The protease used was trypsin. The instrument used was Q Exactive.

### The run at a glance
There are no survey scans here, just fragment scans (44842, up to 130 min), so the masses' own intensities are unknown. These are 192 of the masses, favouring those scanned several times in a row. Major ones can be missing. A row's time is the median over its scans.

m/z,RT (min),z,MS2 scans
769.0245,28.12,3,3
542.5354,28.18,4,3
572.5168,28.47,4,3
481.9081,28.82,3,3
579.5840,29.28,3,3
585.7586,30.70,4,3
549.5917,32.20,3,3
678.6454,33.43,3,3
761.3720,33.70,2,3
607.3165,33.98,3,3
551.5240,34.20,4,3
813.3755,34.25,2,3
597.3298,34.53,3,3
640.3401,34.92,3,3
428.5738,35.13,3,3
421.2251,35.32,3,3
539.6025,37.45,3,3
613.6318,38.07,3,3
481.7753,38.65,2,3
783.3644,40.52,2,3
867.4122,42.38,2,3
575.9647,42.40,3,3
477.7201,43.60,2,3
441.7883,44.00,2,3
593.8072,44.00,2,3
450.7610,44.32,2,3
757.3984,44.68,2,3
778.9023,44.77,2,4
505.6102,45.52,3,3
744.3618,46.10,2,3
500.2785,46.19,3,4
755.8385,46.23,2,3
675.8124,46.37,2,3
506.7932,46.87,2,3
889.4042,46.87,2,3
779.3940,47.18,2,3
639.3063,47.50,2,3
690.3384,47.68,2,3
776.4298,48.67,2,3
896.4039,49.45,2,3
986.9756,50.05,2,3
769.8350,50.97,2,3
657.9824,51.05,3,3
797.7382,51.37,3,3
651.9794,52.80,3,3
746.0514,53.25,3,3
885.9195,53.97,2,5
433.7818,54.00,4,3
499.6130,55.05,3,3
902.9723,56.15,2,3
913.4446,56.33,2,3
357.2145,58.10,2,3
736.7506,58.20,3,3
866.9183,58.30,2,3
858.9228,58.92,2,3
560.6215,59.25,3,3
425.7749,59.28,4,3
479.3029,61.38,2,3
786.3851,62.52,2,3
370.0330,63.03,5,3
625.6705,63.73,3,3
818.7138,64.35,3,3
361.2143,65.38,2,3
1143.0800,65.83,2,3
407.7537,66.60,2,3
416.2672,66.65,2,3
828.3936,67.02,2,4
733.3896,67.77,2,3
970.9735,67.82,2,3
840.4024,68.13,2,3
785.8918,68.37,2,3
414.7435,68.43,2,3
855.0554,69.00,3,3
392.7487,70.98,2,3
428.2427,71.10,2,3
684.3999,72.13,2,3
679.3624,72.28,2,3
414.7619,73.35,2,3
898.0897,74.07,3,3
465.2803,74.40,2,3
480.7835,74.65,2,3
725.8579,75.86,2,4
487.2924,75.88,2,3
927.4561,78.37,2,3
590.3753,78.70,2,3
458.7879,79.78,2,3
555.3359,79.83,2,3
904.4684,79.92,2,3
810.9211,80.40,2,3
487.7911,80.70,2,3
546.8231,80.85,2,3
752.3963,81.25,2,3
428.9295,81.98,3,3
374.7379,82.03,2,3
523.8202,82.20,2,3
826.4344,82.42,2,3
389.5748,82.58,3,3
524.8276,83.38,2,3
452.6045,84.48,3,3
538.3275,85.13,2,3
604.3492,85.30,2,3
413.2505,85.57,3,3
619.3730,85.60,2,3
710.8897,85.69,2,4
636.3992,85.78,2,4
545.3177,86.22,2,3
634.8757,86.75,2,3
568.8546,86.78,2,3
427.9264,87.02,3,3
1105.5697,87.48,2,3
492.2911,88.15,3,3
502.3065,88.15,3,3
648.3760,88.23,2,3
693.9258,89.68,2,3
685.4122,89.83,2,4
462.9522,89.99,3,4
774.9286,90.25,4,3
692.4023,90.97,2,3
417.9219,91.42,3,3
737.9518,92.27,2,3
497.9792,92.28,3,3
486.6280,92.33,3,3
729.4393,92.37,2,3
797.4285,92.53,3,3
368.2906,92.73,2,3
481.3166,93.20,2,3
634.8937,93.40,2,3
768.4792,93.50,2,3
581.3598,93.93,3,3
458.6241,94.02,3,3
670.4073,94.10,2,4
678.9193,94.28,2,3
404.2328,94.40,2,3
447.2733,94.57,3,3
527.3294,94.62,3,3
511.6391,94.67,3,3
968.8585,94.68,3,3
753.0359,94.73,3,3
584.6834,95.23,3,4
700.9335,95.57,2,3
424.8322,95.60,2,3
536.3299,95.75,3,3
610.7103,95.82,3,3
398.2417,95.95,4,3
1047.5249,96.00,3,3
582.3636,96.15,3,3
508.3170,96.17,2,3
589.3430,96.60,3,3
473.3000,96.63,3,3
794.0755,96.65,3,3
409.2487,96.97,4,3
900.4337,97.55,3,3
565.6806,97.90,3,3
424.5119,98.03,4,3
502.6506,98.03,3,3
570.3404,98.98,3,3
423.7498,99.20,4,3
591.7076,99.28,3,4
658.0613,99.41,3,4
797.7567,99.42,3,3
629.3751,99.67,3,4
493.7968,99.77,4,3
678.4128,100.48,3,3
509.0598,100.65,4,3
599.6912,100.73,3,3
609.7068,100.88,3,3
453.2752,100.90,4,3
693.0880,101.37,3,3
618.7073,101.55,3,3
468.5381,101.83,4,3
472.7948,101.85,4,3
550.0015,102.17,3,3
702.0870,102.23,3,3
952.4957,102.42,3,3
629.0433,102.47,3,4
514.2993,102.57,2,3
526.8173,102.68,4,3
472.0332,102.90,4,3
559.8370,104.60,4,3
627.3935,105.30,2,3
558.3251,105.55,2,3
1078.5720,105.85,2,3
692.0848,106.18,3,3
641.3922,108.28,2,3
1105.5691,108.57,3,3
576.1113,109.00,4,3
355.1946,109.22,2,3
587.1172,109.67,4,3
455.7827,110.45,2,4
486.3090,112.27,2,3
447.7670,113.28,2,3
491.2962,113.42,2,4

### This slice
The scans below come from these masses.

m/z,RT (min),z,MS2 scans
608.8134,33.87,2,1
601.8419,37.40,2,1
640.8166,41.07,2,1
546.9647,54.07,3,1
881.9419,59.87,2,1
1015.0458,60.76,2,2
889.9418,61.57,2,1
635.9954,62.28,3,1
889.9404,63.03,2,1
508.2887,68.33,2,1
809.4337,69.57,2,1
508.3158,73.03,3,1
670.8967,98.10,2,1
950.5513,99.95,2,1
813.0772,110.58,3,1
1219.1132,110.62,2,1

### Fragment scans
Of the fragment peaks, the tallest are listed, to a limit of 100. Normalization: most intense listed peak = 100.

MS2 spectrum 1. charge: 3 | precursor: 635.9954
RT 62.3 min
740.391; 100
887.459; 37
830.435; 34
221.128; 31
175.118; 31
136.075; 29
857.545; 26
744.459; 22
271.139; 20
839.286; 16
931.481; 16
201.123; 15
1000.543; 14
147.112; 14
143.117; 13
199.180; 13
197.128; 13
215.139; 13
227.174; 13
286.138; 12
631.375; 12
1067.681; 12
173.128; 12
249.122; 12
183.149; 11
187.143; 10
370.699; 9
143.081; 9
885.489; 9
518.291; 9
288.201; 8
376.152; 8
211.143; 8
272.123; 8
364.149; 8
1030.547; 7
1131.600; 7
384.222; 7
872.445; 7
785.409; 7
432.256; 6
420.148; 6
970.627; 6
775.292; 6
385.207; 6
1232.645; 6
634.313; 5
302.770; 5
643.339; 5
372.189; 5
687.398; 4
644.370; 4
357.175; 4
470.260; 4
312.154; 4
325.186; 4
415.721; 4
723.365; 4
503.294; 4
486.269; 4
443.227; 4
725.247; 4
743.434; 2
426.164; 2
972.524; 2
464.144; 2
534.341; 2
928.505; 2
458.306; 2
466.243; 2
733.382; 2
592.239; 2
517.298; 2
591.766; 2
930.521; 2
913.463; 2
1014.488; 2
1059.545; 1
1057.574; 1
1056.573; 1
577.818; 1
Peak assignments: 147.11 -> y1 +K, 518.29 -> y4 +NEK, 631.38 -> y5 +I, 744.46 -> y6 +L, 857.55 -> y7 +I, 970.63 -> y8 +L, 1067.68 -> y9 +P, 534.34 -> y9++, 376.15 -> b3 +M[+15.9949]EV, 725.25 -> b6 +SM[+15.9949]D, 839.29 -> b7 +N, 312.15 -> b3-CH4SO, 775.29 -> b7-CH4SO
ID: M[+15.9949]EVSM[+15.9949]DNPLILINEKK
Estimated confidence: 98%

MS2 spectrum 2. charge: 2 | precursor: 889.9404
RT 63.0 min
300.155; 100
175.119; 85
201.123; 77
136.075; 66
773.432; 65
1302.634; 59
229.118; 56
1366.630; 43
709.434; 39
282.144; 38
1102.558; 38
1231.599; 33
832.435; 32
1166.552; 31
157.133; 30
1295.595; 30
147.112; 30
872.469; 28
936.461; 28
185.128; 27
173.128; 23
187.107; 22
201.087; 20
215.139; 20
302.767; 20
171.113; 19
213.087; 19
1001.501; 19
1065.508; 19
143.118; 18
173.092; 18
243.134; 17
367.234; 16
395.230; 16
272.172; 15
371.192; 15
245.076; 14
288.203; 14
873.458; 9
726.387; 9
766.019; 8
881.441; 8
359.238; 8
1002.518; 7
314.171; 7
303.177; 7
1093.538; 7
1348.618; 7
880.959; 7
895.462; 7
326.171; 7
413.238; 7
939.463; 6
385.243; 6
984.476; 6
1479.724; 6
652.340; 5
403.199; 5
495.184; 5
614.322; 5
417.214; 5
Peak assignments: 175.12 -> y1 +R, 288.20 -> y2 +L, 359.24 -> y3 +A, 773.43 -> y7, 936.46 -> y8 +M[+31.9898], 1065.51 -> y9 +E, 1166.55 -> y10 +T, 1295.60 -> y11 +E, 1366.63 -> y12 +A, 1479.72 -> y13 +I, 229.12 -> b2 +EV, 300.16 -> b3 +A, 413.24 -> b4 +I, 1348.62 -> y12-H2O, 282.14 -> b3-H2O, 395.23 -> b4-H2O, 201.12 -> a2, 385.24 -> a4, 143.12 -> VA-CO internal, 157.13 -> AI-CO internal, 171.11 -> VA internal, 173.09 -> AE-CO internal, 185.13 -> AI internal, 201.09 -> AE internal, 314.17 -> IAE internal
ID: EVAIAETEM[+31.9898]P[+15.9949]GLMALR
Estimated confidence: 50%
Alternative assignments: EVAIAETEM[+31.9898]PGLM[+15.9949]ALR, probability 40%

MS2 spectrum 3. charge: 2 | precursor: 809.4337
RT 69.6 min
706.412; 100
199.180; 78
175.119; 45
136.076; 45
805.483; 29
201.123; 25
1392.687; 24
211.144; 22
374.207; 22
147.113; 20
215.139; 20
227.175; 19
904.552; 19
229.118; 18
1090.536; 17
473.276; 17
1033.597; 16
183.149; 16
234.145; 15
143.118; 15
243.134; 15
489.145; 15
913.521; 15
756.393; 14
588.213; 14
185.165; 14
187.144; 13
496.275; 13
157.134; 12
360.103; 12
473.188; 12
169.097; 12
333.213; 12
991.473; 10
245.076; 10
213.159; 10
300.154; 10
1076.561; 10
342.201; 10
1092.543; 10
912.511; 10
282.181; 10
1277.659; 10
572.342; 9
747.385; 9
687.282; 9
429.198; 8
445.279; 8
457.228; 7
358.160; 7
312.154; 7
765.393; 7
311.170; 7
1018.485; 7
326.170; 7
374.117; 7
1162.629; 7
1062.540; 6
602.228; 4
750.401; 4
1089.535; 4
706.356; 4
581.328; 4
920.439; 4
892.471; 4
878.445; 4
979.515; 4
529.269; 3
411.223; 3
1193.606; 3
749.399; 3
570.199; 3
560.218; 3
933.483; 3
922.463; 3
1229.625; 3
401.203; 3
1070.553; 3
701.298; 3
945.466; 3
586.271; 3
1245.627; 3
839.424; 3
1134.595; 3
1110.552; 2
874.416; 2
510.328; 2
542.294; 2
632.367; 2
Peak assignments: 147.11 -> y1 +K, 234.15 -> y2 +S, 333.21 -> y3 +V, 496.28 -> y4 +Y, 706.41 -> y6 +PL, 805.48 -> y7 +V, 904.55 -> y8 +V, 1033.60 -> y9 +E, 1162.63 -> y10 +E, 1277.66 -> y11 +D, 227.18 -> b2 +LI, 199.18 -> a2, 358.16 -> EEV internal, 374.12 -> DEE internal, 374.21 -> PLY internal, 457.23 -> EEVV internal, 473.19 -> DEEV internal, 473.28 -> VPLY internal, 136.08 -> imm(Y)
ID: LINDEEVVPLYVSK
Estimated confidence: 90%

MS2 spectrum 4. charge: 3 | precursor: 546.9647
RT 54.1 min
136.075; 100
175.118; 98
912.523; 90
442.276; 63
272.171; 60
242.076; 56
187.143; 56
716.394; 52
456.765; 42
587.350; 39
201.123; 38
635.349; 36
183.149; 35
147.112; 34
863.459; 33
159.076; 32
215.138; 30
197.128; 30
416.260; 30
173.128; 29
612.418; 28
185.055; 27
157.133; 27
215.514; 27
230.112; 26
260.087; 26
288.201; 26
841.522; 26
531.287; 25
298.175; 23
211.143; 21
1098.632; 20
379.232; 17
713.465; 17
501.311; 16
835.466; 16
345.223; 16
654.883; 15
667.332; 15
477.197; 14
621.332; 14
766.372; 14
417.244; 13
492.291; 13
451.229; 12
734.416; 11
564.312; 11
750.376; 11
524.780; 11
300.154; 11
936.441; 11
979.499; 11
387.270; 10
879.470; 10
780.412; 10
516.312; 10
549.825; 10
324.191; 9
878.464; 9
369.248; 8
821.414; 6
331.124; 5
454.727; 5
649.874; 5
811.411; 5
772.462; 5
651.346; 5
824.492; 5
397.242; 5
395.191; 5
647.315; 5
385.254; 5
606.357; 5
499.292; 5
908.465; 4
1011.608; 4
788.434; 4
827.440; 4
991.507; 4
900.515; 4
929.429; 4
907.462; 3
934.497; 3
Peak assignments: 175.12 -> y1 +R, 345.22 -> y3 +LG, 416.26 -> y4 +A, 531.29 -> y5 +D, 912.52 -> y9, 456.77 -> y9++, 1098.63 -> y11 +SV, 606.36 -> y12++ +I, 654.88 -> y13++ +P, 260.09 -> b3 +DSG, 331.12 -> b4 +A, 185.06 -> b2-H2O, 242.08 -> b3-H2O, 298.18 -> PIS internal, 300.15 -> DAL internal, 397.24 -> PISV internal
ID: DSGAPISVPVGKDALGR
Estimated confidence: 99%

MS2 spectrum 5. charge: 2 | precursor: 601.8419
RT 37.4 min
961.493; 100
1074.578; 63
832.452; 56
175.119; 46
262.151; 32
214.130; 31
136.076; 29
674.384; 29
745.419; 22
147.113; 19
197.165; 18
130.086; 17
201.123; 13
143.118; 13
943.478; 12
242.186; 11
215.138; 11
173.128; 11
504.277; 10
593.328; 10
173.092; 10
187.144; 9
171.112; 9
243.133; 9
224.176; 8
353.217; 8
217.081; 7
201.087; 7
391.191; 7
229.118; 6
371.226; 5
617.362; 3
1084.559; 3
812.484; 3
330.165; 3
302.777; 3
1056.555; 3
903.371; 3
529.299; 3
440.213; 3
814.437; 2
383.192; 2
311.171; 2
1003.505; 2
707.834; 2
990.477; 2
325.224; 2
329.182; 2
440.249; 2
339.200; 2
Peak assignments: 175.12 -> y1 +R, 262.15 -> y2 +S, 391.19 -> y3 +E, 504.28 -> y4 +I, 617.36 -> y5 +I, 674.38 -> y6 +G, 745.42 -> y7 +A, 832.45 -> y8 +S, 961.49 -> y9 +E, 1074.58 -> y10 +L, 242.19 -> b2 +KL, 371.23 -> b3 +E, 529.30 -> b5 +SA, 812.48 -> b8 +GII, 329.18 -> y6-NH3++, 814.44 -> y8-H2O, 943.48 -> y9-H2O, 224.18 -> b2-H2O, 353.22 -> b3-H2O, 440.25 -> b4-H2O, 593.33 -> p-NH3++, 143.12 -> GI-CO internal, 171.11 -> GI internal, 215.14 -> LE-CO internal, 217.08 -> ES internal, 243.13 -> LE internal, 330.17 -> LES internal
ID: KLESAGIIESR
Estimated confidence: 99%

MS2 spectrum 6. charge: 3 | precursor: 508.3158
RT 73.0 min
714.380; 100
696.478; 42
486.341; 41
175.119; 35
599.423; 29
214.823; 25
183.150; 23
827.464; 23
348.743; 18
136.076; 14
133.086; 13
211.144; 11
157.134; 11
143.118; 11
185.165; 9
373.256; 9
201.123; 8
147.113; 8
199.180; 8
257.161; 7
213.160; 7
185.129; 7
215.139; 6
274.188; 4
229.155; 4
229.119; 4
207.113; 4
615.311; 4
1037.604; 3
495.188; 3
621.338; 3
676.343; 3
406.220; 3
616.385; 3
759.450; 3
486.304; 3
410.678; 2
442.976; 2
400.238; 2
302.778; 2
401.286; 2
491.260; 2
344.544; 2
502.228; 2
Peak assignments: 175.12 -> y1 +R, 274.19 -> y2 +V, 373.26 -> y3 +V, 486.34 -> y4 +L, 599.42 -> y5 +L, 696.48 -> y6 +P, 348.74 -> y6++, 213.16 -> b2 +VL, 714.38 -> b6, 827.46 -> b7 +I, 1037.60 -> b9 +PL, 257.16 -> y2-NH3, 185.17 -> a2, 183.15 -> IP-CO internal, 201.12 -> DI-CO internal, 211.14 -> IP internal, 229.12 -> DI internal, 502.23 -> RETD internal
ID: VLRETDIPLLVVR
Estimated confidence: 99%

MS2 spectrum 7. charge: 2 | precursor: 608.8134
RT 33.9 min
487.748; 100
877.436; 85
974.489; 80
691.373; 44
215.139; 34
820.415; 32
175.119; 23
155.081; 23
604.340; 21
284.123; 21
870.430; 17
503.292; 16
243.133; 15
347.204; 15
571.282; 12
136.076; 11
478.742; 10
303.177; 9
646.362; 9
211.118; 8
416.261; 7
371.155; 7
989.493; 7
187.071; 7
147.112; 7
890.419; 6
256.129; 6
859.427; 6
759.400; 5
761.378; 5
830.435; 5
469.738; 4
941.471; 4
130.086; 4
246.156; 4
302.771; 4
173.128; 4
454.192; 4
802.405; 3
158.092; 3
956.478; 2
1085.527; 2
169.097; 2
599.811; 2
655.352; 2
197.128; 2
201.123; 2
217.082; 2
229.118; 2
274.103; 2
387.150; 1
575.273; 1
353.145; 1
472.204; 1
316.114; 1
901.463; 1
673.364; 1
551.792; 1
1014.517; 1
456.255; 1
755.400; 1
Peak assignments: 175.12 -> y1 +R, 347.20 -> y3 +AT, 761.38 -> y7, 890.42 -> y8 +E, 989.49 -> y9 +V, 456.26 -> b4, 571.28 -> b5 +D, 755.40 -> b7 +AL, 870.43 -> b8 +N[+0.9840], 941.47 -> b9 +A, 158.09 -> y1-NH3, 211.12 -> b2-NH3, 599.81 -> p-H2O++
ID: ARVEDALN[+0.9840]ATR
Estimated confidence: 90%

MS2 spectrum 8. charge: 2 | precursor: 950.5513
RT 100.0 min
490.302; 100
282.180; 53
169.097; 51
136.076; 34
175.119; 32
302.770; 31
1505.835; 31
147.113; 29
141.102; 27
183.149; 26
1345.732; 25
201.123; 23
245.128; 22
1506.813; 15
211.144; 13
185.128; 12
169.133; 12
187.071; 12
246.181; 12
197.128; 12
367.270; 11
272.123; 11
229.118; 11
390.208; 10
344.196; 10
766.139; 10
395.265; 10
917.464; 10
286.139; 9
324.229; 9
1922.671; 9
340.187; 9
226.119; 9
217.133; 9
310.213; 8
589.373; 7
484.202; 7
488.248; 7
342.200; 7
Peak assignments: 147.11 -> y1 +K, 246.18 -> y2 +V, 490.30 -> y4 +PF, 589.37 -> y5 +V, 1505.84 -> y14, 169.10 -> b2 +AP, 282.18 -> b3 +I, 395.27 -> b4 +L, 141.10 -> a2, 367.27 -> a4, 169.13 -> VP-CO internal, 183.15 -> PI-CO internal, 187.07 -> EG internal, 197.13 -> VP internal, 211.14 -> PI internal, 217.13 -> PF-CO internal, 245.13 -> PF internal, 324.23 -> PIL internal, 344.20 -> VPF internal
ID: APILEGAQFATLVVPFVK
Estimated confidence: 90%

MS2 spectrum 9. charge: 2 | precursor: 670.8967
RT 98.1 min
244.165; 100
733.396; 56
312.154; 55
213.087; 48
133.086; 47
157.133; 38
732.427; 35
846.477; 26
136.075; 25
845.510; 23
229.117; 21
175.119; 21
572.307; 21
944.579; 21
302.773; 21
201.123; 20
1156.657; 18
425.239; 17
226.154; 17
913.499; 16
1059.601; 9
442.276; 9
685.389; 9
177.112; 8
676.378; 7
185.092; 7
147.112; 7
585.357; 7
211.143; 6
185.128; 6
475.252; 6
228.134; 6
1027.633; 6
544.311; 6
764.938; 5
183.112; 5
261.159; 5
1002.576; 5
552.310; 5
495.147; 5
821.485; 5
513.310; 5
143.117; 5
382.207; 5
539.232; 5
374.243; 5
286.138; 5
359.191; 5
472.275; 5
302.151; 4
Peak assignments: 147.11 -> y1 +K, 244.17 -> y2 +P, 359.19 -> y3 +D, 472.28 -> y4 +I, 585.36 -> y5 +I, 732.43 -> y6 +F, 845.51 -> y7 +L, 944.58 -> y8 +V, 1059.60 -> y9 +D, 1156.66 -> y10 +P, 185.13 -> b2 +AL, 226.15 -> y2-H2O, 157.13 -> a2, 312.15 -> PDV internal, 374.24 -> LFI internal, 425.24 -> LPDV internal, 475.25 -> DVLF internal, 572.31 -> PDVLF internal, 685.39 -> PDVLFI internal
ID: ALPDVLFIIDPK
Estimated confidence: 99%

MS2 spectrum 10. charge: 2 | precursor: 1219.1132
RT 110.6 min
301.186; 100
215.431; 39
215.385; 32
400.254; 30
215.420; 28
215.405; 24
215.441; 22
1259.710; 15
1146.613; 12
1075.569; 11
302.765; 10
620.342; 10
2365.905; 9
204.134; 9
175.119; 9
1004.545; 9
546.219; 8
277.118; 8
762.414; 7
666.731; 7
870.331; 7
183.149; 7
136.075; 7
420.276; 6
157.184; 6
Peak assignments: 204.13 -> y2 +GK, 301.19 -> y3 +P, 400.25 -> y4 +V, 620.34 -> y6 +GY, 762.41 -> y8 +AA, 1004.55 -> y10 +IE, 1075.57 -> y11 +A, 1146.61 -> y12 +A, 1259.71 -> y13 +I, 277.12 -> b2 +FE, 546.22 -> b5-H2O, 136.08 -> imm(Y)
ID: FEGTEDGVETIIAAIEAAGYVPGK
Estimated confidence: 90%

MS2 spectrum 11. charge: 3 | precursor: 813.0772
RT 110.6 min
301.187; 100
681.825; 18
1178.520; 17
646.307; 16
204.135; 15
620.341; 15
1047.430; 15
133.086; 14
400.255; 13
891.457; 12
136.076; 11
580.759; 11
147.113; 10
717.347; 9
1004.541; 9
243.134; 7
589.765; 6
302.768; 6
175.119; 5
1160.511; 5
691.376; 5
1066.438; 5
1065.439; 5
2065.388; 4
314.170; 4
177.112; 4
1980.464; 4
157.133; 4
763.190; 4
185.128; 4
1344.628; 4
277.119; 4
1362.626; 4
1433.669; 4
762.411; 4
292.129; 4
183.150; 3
The same neutral mass as scan 10, at another charge and at about the same time. The peaks in common include that scan's b2, y2, y3, y4, y6, y8 and y10.
Peak assignments: 147.11 -> y1 +K, 204.14 -> y2 +G, 301.19 -> y3 +P, 400.26 -> y4 +V, 620.34 -> y6 +GY, 691.38 -> y7 +A, 762.41 -> y8 +A, 891.46 -> y9 +E, 1004.54 -> y10 +I, 277.12 -> b2 +FE, 1065.44 -> b10, 1178.52 -> b11 +I, 1433.67 -> b14 +IAA, 1047.43 -> b10-H2O, 1160.51 -> b11-H2O, 1344.63 -> b13-H2O, 157.13 -> IA-CO internal, 185.13 -> IA internal, 243.13 -> IE internal, 292.13 -> AGY internal, 314.17 -> AIE internal, 136.08 -> imm(Y), 1066.44 -> b10 13C
ID: FEGTEDGVETIIAAIEAAGYVPGK
Estimated confidence: 99%

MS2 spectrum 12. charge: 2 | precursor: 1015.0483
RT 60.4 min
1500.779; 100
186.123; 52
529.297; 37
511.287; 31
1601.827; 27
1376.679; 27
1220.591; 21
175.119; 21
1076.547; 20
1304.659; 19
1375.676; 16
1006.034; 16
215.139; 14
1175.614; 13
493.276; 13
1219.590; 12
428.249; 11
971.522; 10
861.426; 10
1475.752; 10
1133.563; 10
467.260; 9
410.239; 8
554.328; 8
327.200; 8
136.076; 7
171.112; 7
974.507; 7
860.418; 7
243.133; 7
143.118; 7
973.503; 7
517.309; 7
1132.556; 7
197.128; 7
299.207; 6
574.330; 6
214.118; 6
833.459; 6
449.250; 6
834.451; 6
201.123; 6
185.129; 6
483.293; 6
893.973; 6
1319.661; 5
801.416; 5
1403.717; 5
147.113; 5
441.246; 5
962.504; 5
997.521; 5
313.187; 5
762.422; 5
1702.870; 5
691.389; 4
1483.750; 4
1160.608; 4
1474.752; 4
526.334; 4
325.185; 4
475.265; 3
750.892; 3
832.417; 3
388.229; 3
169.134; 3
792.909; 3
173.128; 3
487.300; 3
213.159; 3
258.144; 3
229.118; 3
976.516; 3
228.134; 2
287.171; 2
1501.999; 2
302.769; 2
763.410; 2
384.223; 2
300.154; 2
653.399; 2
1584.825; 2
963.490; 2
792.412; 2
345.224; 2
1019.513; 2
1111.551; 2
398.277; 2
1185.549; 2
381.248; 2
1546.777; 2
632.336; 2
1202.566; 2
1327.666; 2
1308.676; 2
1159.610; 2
Peak assignments: 175.12 -> y1 +R, 345.22 -> y3 +VA, 517.31 -> y5 +TA, 632.34 -> y6 +D, 832.42 -> y8 +AE, 1132.56 -> y12, 1219.59 -> y13 +S, 1375.68 -> y15 +GV, 1474.75 -> y16 +V, 214.12 -> b3 +GGV, 327.20 -> b4 +I, 483.29 -> b6 +VG, 554.33 -> b7 +A, 653.40 -> b8 +V, 1202.57 -> y13-NH3, 792.91 -> y18-H2O++, 186.12 -> a3, 299.21 -> a4, 526.33 -> a7, 1006.03 -> p-NH3++, 228.13 -> VGA internal, 258.14 -> SVA internal, 300.15 -> VAE internal, 1133.56 -> y12 13C, 1220.59 -> y13 13C, 1376.68 -> y15 13C, 1475.75 -> y16 13C
ID: GGVIVGAVGVSGGSVAEDTAVAR isolated at M+1
Estimated confidence: 98%

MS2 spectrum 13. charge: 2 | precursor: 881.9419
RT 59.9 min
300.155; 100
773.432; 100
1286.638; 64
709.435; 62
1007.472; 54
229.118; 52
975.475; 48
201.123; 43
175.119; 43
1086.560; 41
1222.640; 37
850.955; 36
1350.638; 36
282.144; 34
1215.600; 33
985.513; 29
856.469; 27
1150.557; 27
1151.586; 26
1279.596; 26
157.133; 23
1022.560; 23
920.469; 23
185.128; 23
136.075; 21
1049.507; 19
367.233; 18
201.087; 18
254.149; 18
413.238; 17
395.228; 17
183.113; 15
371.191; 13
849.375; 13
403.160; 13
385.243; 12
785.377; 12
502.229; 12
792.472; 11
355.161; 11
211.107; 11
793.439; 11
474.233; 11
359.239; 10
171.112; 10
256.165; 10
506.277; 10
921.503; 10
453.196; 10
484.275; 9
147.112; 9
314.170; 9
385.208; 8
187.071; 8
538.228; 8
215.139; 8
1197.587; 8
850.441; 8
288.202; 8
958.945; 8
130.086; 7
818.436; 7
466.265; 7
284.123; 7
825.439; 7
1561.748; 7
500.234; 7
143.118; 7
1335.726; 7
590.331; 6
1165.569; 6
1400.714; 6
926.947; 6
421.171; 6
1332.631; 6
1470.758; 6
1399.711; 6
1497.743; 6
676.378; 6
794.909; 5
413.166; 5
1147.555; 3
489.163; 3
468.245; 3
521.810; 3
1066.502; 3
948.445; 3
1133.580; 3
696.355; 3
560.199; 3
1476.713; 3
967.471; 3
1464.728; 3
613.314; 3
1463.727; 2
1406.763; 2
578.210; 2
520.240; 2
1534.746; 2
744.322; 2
Peak assignments: 175.12 -> y1 +R, 288.20 -> y2 +L, 359.24 -> y3 +A, 506.28 -> y4 +M[+15.9949], 676.38 -> y6 +GL, 773.43 -> y7 +P, 920.47 -> y8 +M[+15.9949], 1049.51 -> y9 +E, 1150.56 -> y10 +T, 1279.60 -> y11 +E, 1350.64 -> y12 +A, 1463.73 -> y13 +I, 1534.75 -> y14 +A, 229.12 -> b2 +EV, 300.16 -> b3 +A, 413.24 -> b4 +I, 484.28 -> b5 +A, 613.31 -> b6 +E, 709.44 -> y7-CH4SO, 856.47 -> y8-CH4SO, 985.51 -> y9-CH4SO, 1086.56 -> y10-CH4SO, 1215.60 -> y11-CH4SO, 1286.64 -> y12-CH4SO, 1332.63 -> y12-H2O, 1470.76 -> y14-CH4SO, 211.11 -> b2-H2O, 282.14 -> b3-H2O, 395.23 -> b4-H2O, 466.27 -> b5-H2O, 696.36 -> b7-H2O, 201.12 -> a2, 385.24 -> a4, 256.17 -> AIA internal, 314.17 -> IAE internal, 385.21 -> AIAE internal, 1464.73 -> y13 13C
ID: EVAIAETEM[+15.9949]PGLM[+15.9949]ALR
Estimated confidence: 99%

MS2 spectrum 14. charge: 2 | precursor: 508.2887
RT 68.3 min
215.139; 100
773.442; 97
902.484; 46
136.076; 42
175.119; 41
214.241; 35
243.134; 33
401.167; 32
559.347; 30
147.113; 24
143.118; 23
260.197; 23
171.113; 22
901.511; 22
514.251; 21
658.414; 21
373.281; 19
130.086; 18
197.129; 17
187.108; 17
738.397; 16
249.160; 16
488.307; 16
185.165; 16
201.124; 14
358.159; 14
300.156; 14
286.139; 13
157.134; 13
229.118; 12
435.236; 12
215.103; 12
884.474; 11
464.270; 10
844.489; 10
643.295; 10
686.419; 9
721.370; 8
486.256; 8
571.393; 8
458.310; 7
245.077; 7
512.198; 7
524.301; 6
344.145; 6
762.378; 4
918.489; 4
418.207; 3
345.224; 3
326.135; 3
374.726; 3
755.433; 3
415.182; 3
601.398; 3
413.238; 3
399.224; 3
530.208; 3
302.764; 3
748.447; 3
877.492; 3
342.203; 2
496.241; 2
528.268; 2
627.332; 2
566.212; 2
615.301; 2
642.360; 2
Peak assignments: 147.11 -> y1 +K, 260.20 -> y2 +L, 373.28 -> y3 +L, 488.31 -> y4 +D, 559.35 -> y5 +A, 658.41 -> y6 +V, 773.44 -> y7 +N[+0.9840], 902.48 -> y8 +E, 243.13 -> b2 +LE, 358.16 -> b3 +N[+0.9840], 528.27 -> b5 +VA, 643.30 -> b6 +D, 130.09 -> y1-NH3, 755.43 -> y7-H2O, 884.47 -> y8-H2O, 215.14 -> a2, 615.30 -> a6, 143.12 -> VA-CO internal, 171.11 -> VA internal, 187.11 -> N[+0.9840]V-CO internal, 201.12 -> DL-CO internal, 215.10 -> N[+0.9840]V internal, 229.12 -> DL internal, 245.08 -> EN[+0.9840] internal, 286.14 -> N[+0.9840]VA internal, 300.16 -> ADL internal, 326.14 -> EN[+0.9840]V-H2O internal, 342.20 -> DLL internal, 344.15 -> EN[+0.9840]V internal, 399.22 -> VADL internal, 401.17 -> N[+0.9840]VAD internal, 413.24 -> ADLL internal, 415.18 -> EN[+0.9840]VA internal
ID: LEN[+0.9840]VADLLK
Estimated confidence: 99%

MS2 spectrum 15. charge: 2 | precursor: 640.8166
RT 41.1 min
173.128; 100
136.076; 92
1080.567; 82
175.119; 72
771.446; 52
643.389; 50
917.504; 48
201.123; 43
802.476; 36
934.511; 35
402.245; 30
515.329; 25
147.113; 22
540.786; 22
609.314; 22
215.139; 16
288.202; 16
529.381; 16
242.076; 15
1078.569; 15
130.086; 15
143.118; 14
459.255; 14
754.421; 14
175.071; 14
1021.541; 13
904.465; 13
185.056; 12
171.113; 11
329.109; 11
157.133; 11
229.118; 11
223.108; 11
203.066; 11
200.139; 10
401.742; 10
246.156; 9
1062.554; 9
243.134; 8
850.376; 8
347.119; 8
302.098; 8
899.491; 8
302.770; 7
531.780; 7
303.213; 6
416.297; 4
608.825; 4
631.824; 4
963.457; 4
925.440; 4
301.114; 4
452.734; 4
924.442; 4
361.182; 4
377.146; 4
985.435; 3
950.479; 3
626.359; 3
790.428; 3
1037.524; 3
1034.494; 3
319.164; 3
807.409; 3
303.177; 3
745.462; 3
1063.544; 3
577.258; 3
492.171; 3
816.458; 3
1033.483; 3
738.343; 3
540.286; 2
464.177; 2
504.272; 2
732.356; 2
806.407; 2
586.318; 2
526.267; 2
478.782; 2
Peak assignments: 175.12 -> y1 +R, 288.20 -> y2 +I, 402.25 -> y3 +N, 515.33 -> y4 +I, 643.39 -> y5 +Q, 771.45 -> y6 +Q, 934.51 -> y7 +Y, 1021.54 -> y8 +S, 1078.57 -> y9 +G, 203.07 -> b2 +DS, 347.12 -> b4 +GS, 626.36 -> y5-NH3, 754.42 -> y6-NH3, 185.06 -> b2-H2O, 242.08 -> b3-H2O, 329.11 -> b4-H2O, 492.17 -> b5-H2O, 175.07 -> a2, 136.08 -> imm(Y)
ID: DSGSYQQINIR
Estimated confidence: 99%

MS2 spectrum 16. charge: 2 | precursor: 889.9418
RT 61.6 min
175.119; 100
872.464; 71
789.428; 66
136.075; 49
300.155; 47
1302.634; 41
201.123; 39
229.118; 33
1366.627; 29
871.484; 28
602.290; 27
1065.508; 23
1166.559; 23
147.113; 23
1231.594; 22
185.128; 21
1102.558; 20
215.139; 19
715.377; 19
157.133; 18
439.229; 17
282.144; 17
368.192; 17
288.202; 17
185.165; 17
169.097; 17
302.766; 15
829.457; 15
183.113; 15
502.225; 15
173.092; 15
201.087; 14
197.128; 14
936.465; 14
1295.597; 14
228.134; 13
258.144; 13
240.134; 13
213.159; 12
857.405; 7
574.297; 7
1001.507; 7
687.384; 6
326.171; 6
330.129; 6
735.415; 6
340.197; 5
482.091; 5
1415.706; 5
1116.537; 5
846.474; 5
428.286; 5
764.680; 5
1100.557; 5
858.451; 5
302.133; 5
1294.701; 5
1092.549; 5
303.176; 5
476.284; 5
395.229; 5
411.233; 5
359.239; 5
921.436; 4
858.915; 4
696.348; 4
Relative to scan 13, the neutral mass is about 16.00 Da heavier. Shared peaks include scan 13's b2, b3, y1, y2 and y3. Moved by the same mass: that scan's y7 to 789.43, y8 to 936.47, y9 to 1065.51, y10 to 1166.56, y11 to 1295.60.
Peak assignments: 175.12 -> y1 +R, 288.20 -> y2 +L, 359.24 -> y3 +A, 789.43 -> y7, 936.47 -> y8 +M[+15.9949], 1065.51 -> y9 +E, 1166.56 -> y10 +T, 1295.60 -> y11 +E, 1366.63 -> y12 +A, 229.12 -> b2 +EV, 300.16 -> b3 +A, 872.46 -> y8-CH4SO, 1001.51 -> y9-CH4SO, 1102.56 -> y10-CH4SO, 1231.59 -> y11-CH4SO, 1302.63 -> y12-CH4SO, 282.14 -> b3-H2O, 395.23 -> b4-H2O, 696.35 -> b7-H2O, 201.12 -> a2, 302.13 -> AET internal
ID: EVAIAETEM[+15.9949]PGLM[+31.9898]ALR
Estimated confidence: 85%
Alternative assignments: none of these, probability 15%

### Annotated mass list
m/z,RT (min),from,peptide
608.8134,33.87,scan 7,ARVEDALN[+0.9840]ATR
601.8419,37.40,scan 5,KLESAGIIESR
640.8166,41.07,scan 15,DSGSYQQINIR
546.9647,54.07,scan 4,DSGAPISVPVGKDALGR
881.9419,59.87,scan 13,EVAIAETEM[+15.9949]PGLM[+15.9949]ALR
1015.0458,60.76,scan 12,GGVIVGAVGVSGGSVAEDTAVAR isolated at M+1
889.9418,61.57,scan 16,EVAIAETEM[+15.9949]PGLM[+31.9898]ALR
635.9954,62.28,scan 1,M[+15.9949]EVSM[+15.9949]DNPLILINEKK
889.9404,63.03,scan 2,EVAIAETEM[+31.9898]P[+15.9949]GLMALR (site uncertain)
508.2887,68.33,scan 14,LEN[+0.9840]VADLLK
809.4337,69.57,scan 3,LINDEEVVPLYVSK
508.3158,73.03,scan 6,VLRETDIPLLVVR
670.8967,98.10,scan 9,ALPDVLFIIDPK
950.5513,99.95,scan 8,APILEGAQFATLVVPFVK
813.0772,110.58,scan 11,FEGTEDGVETIIAAIEAAGYVPGK
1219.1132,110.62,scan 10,FEGTEDGVETIIAAIEAAGYVPGK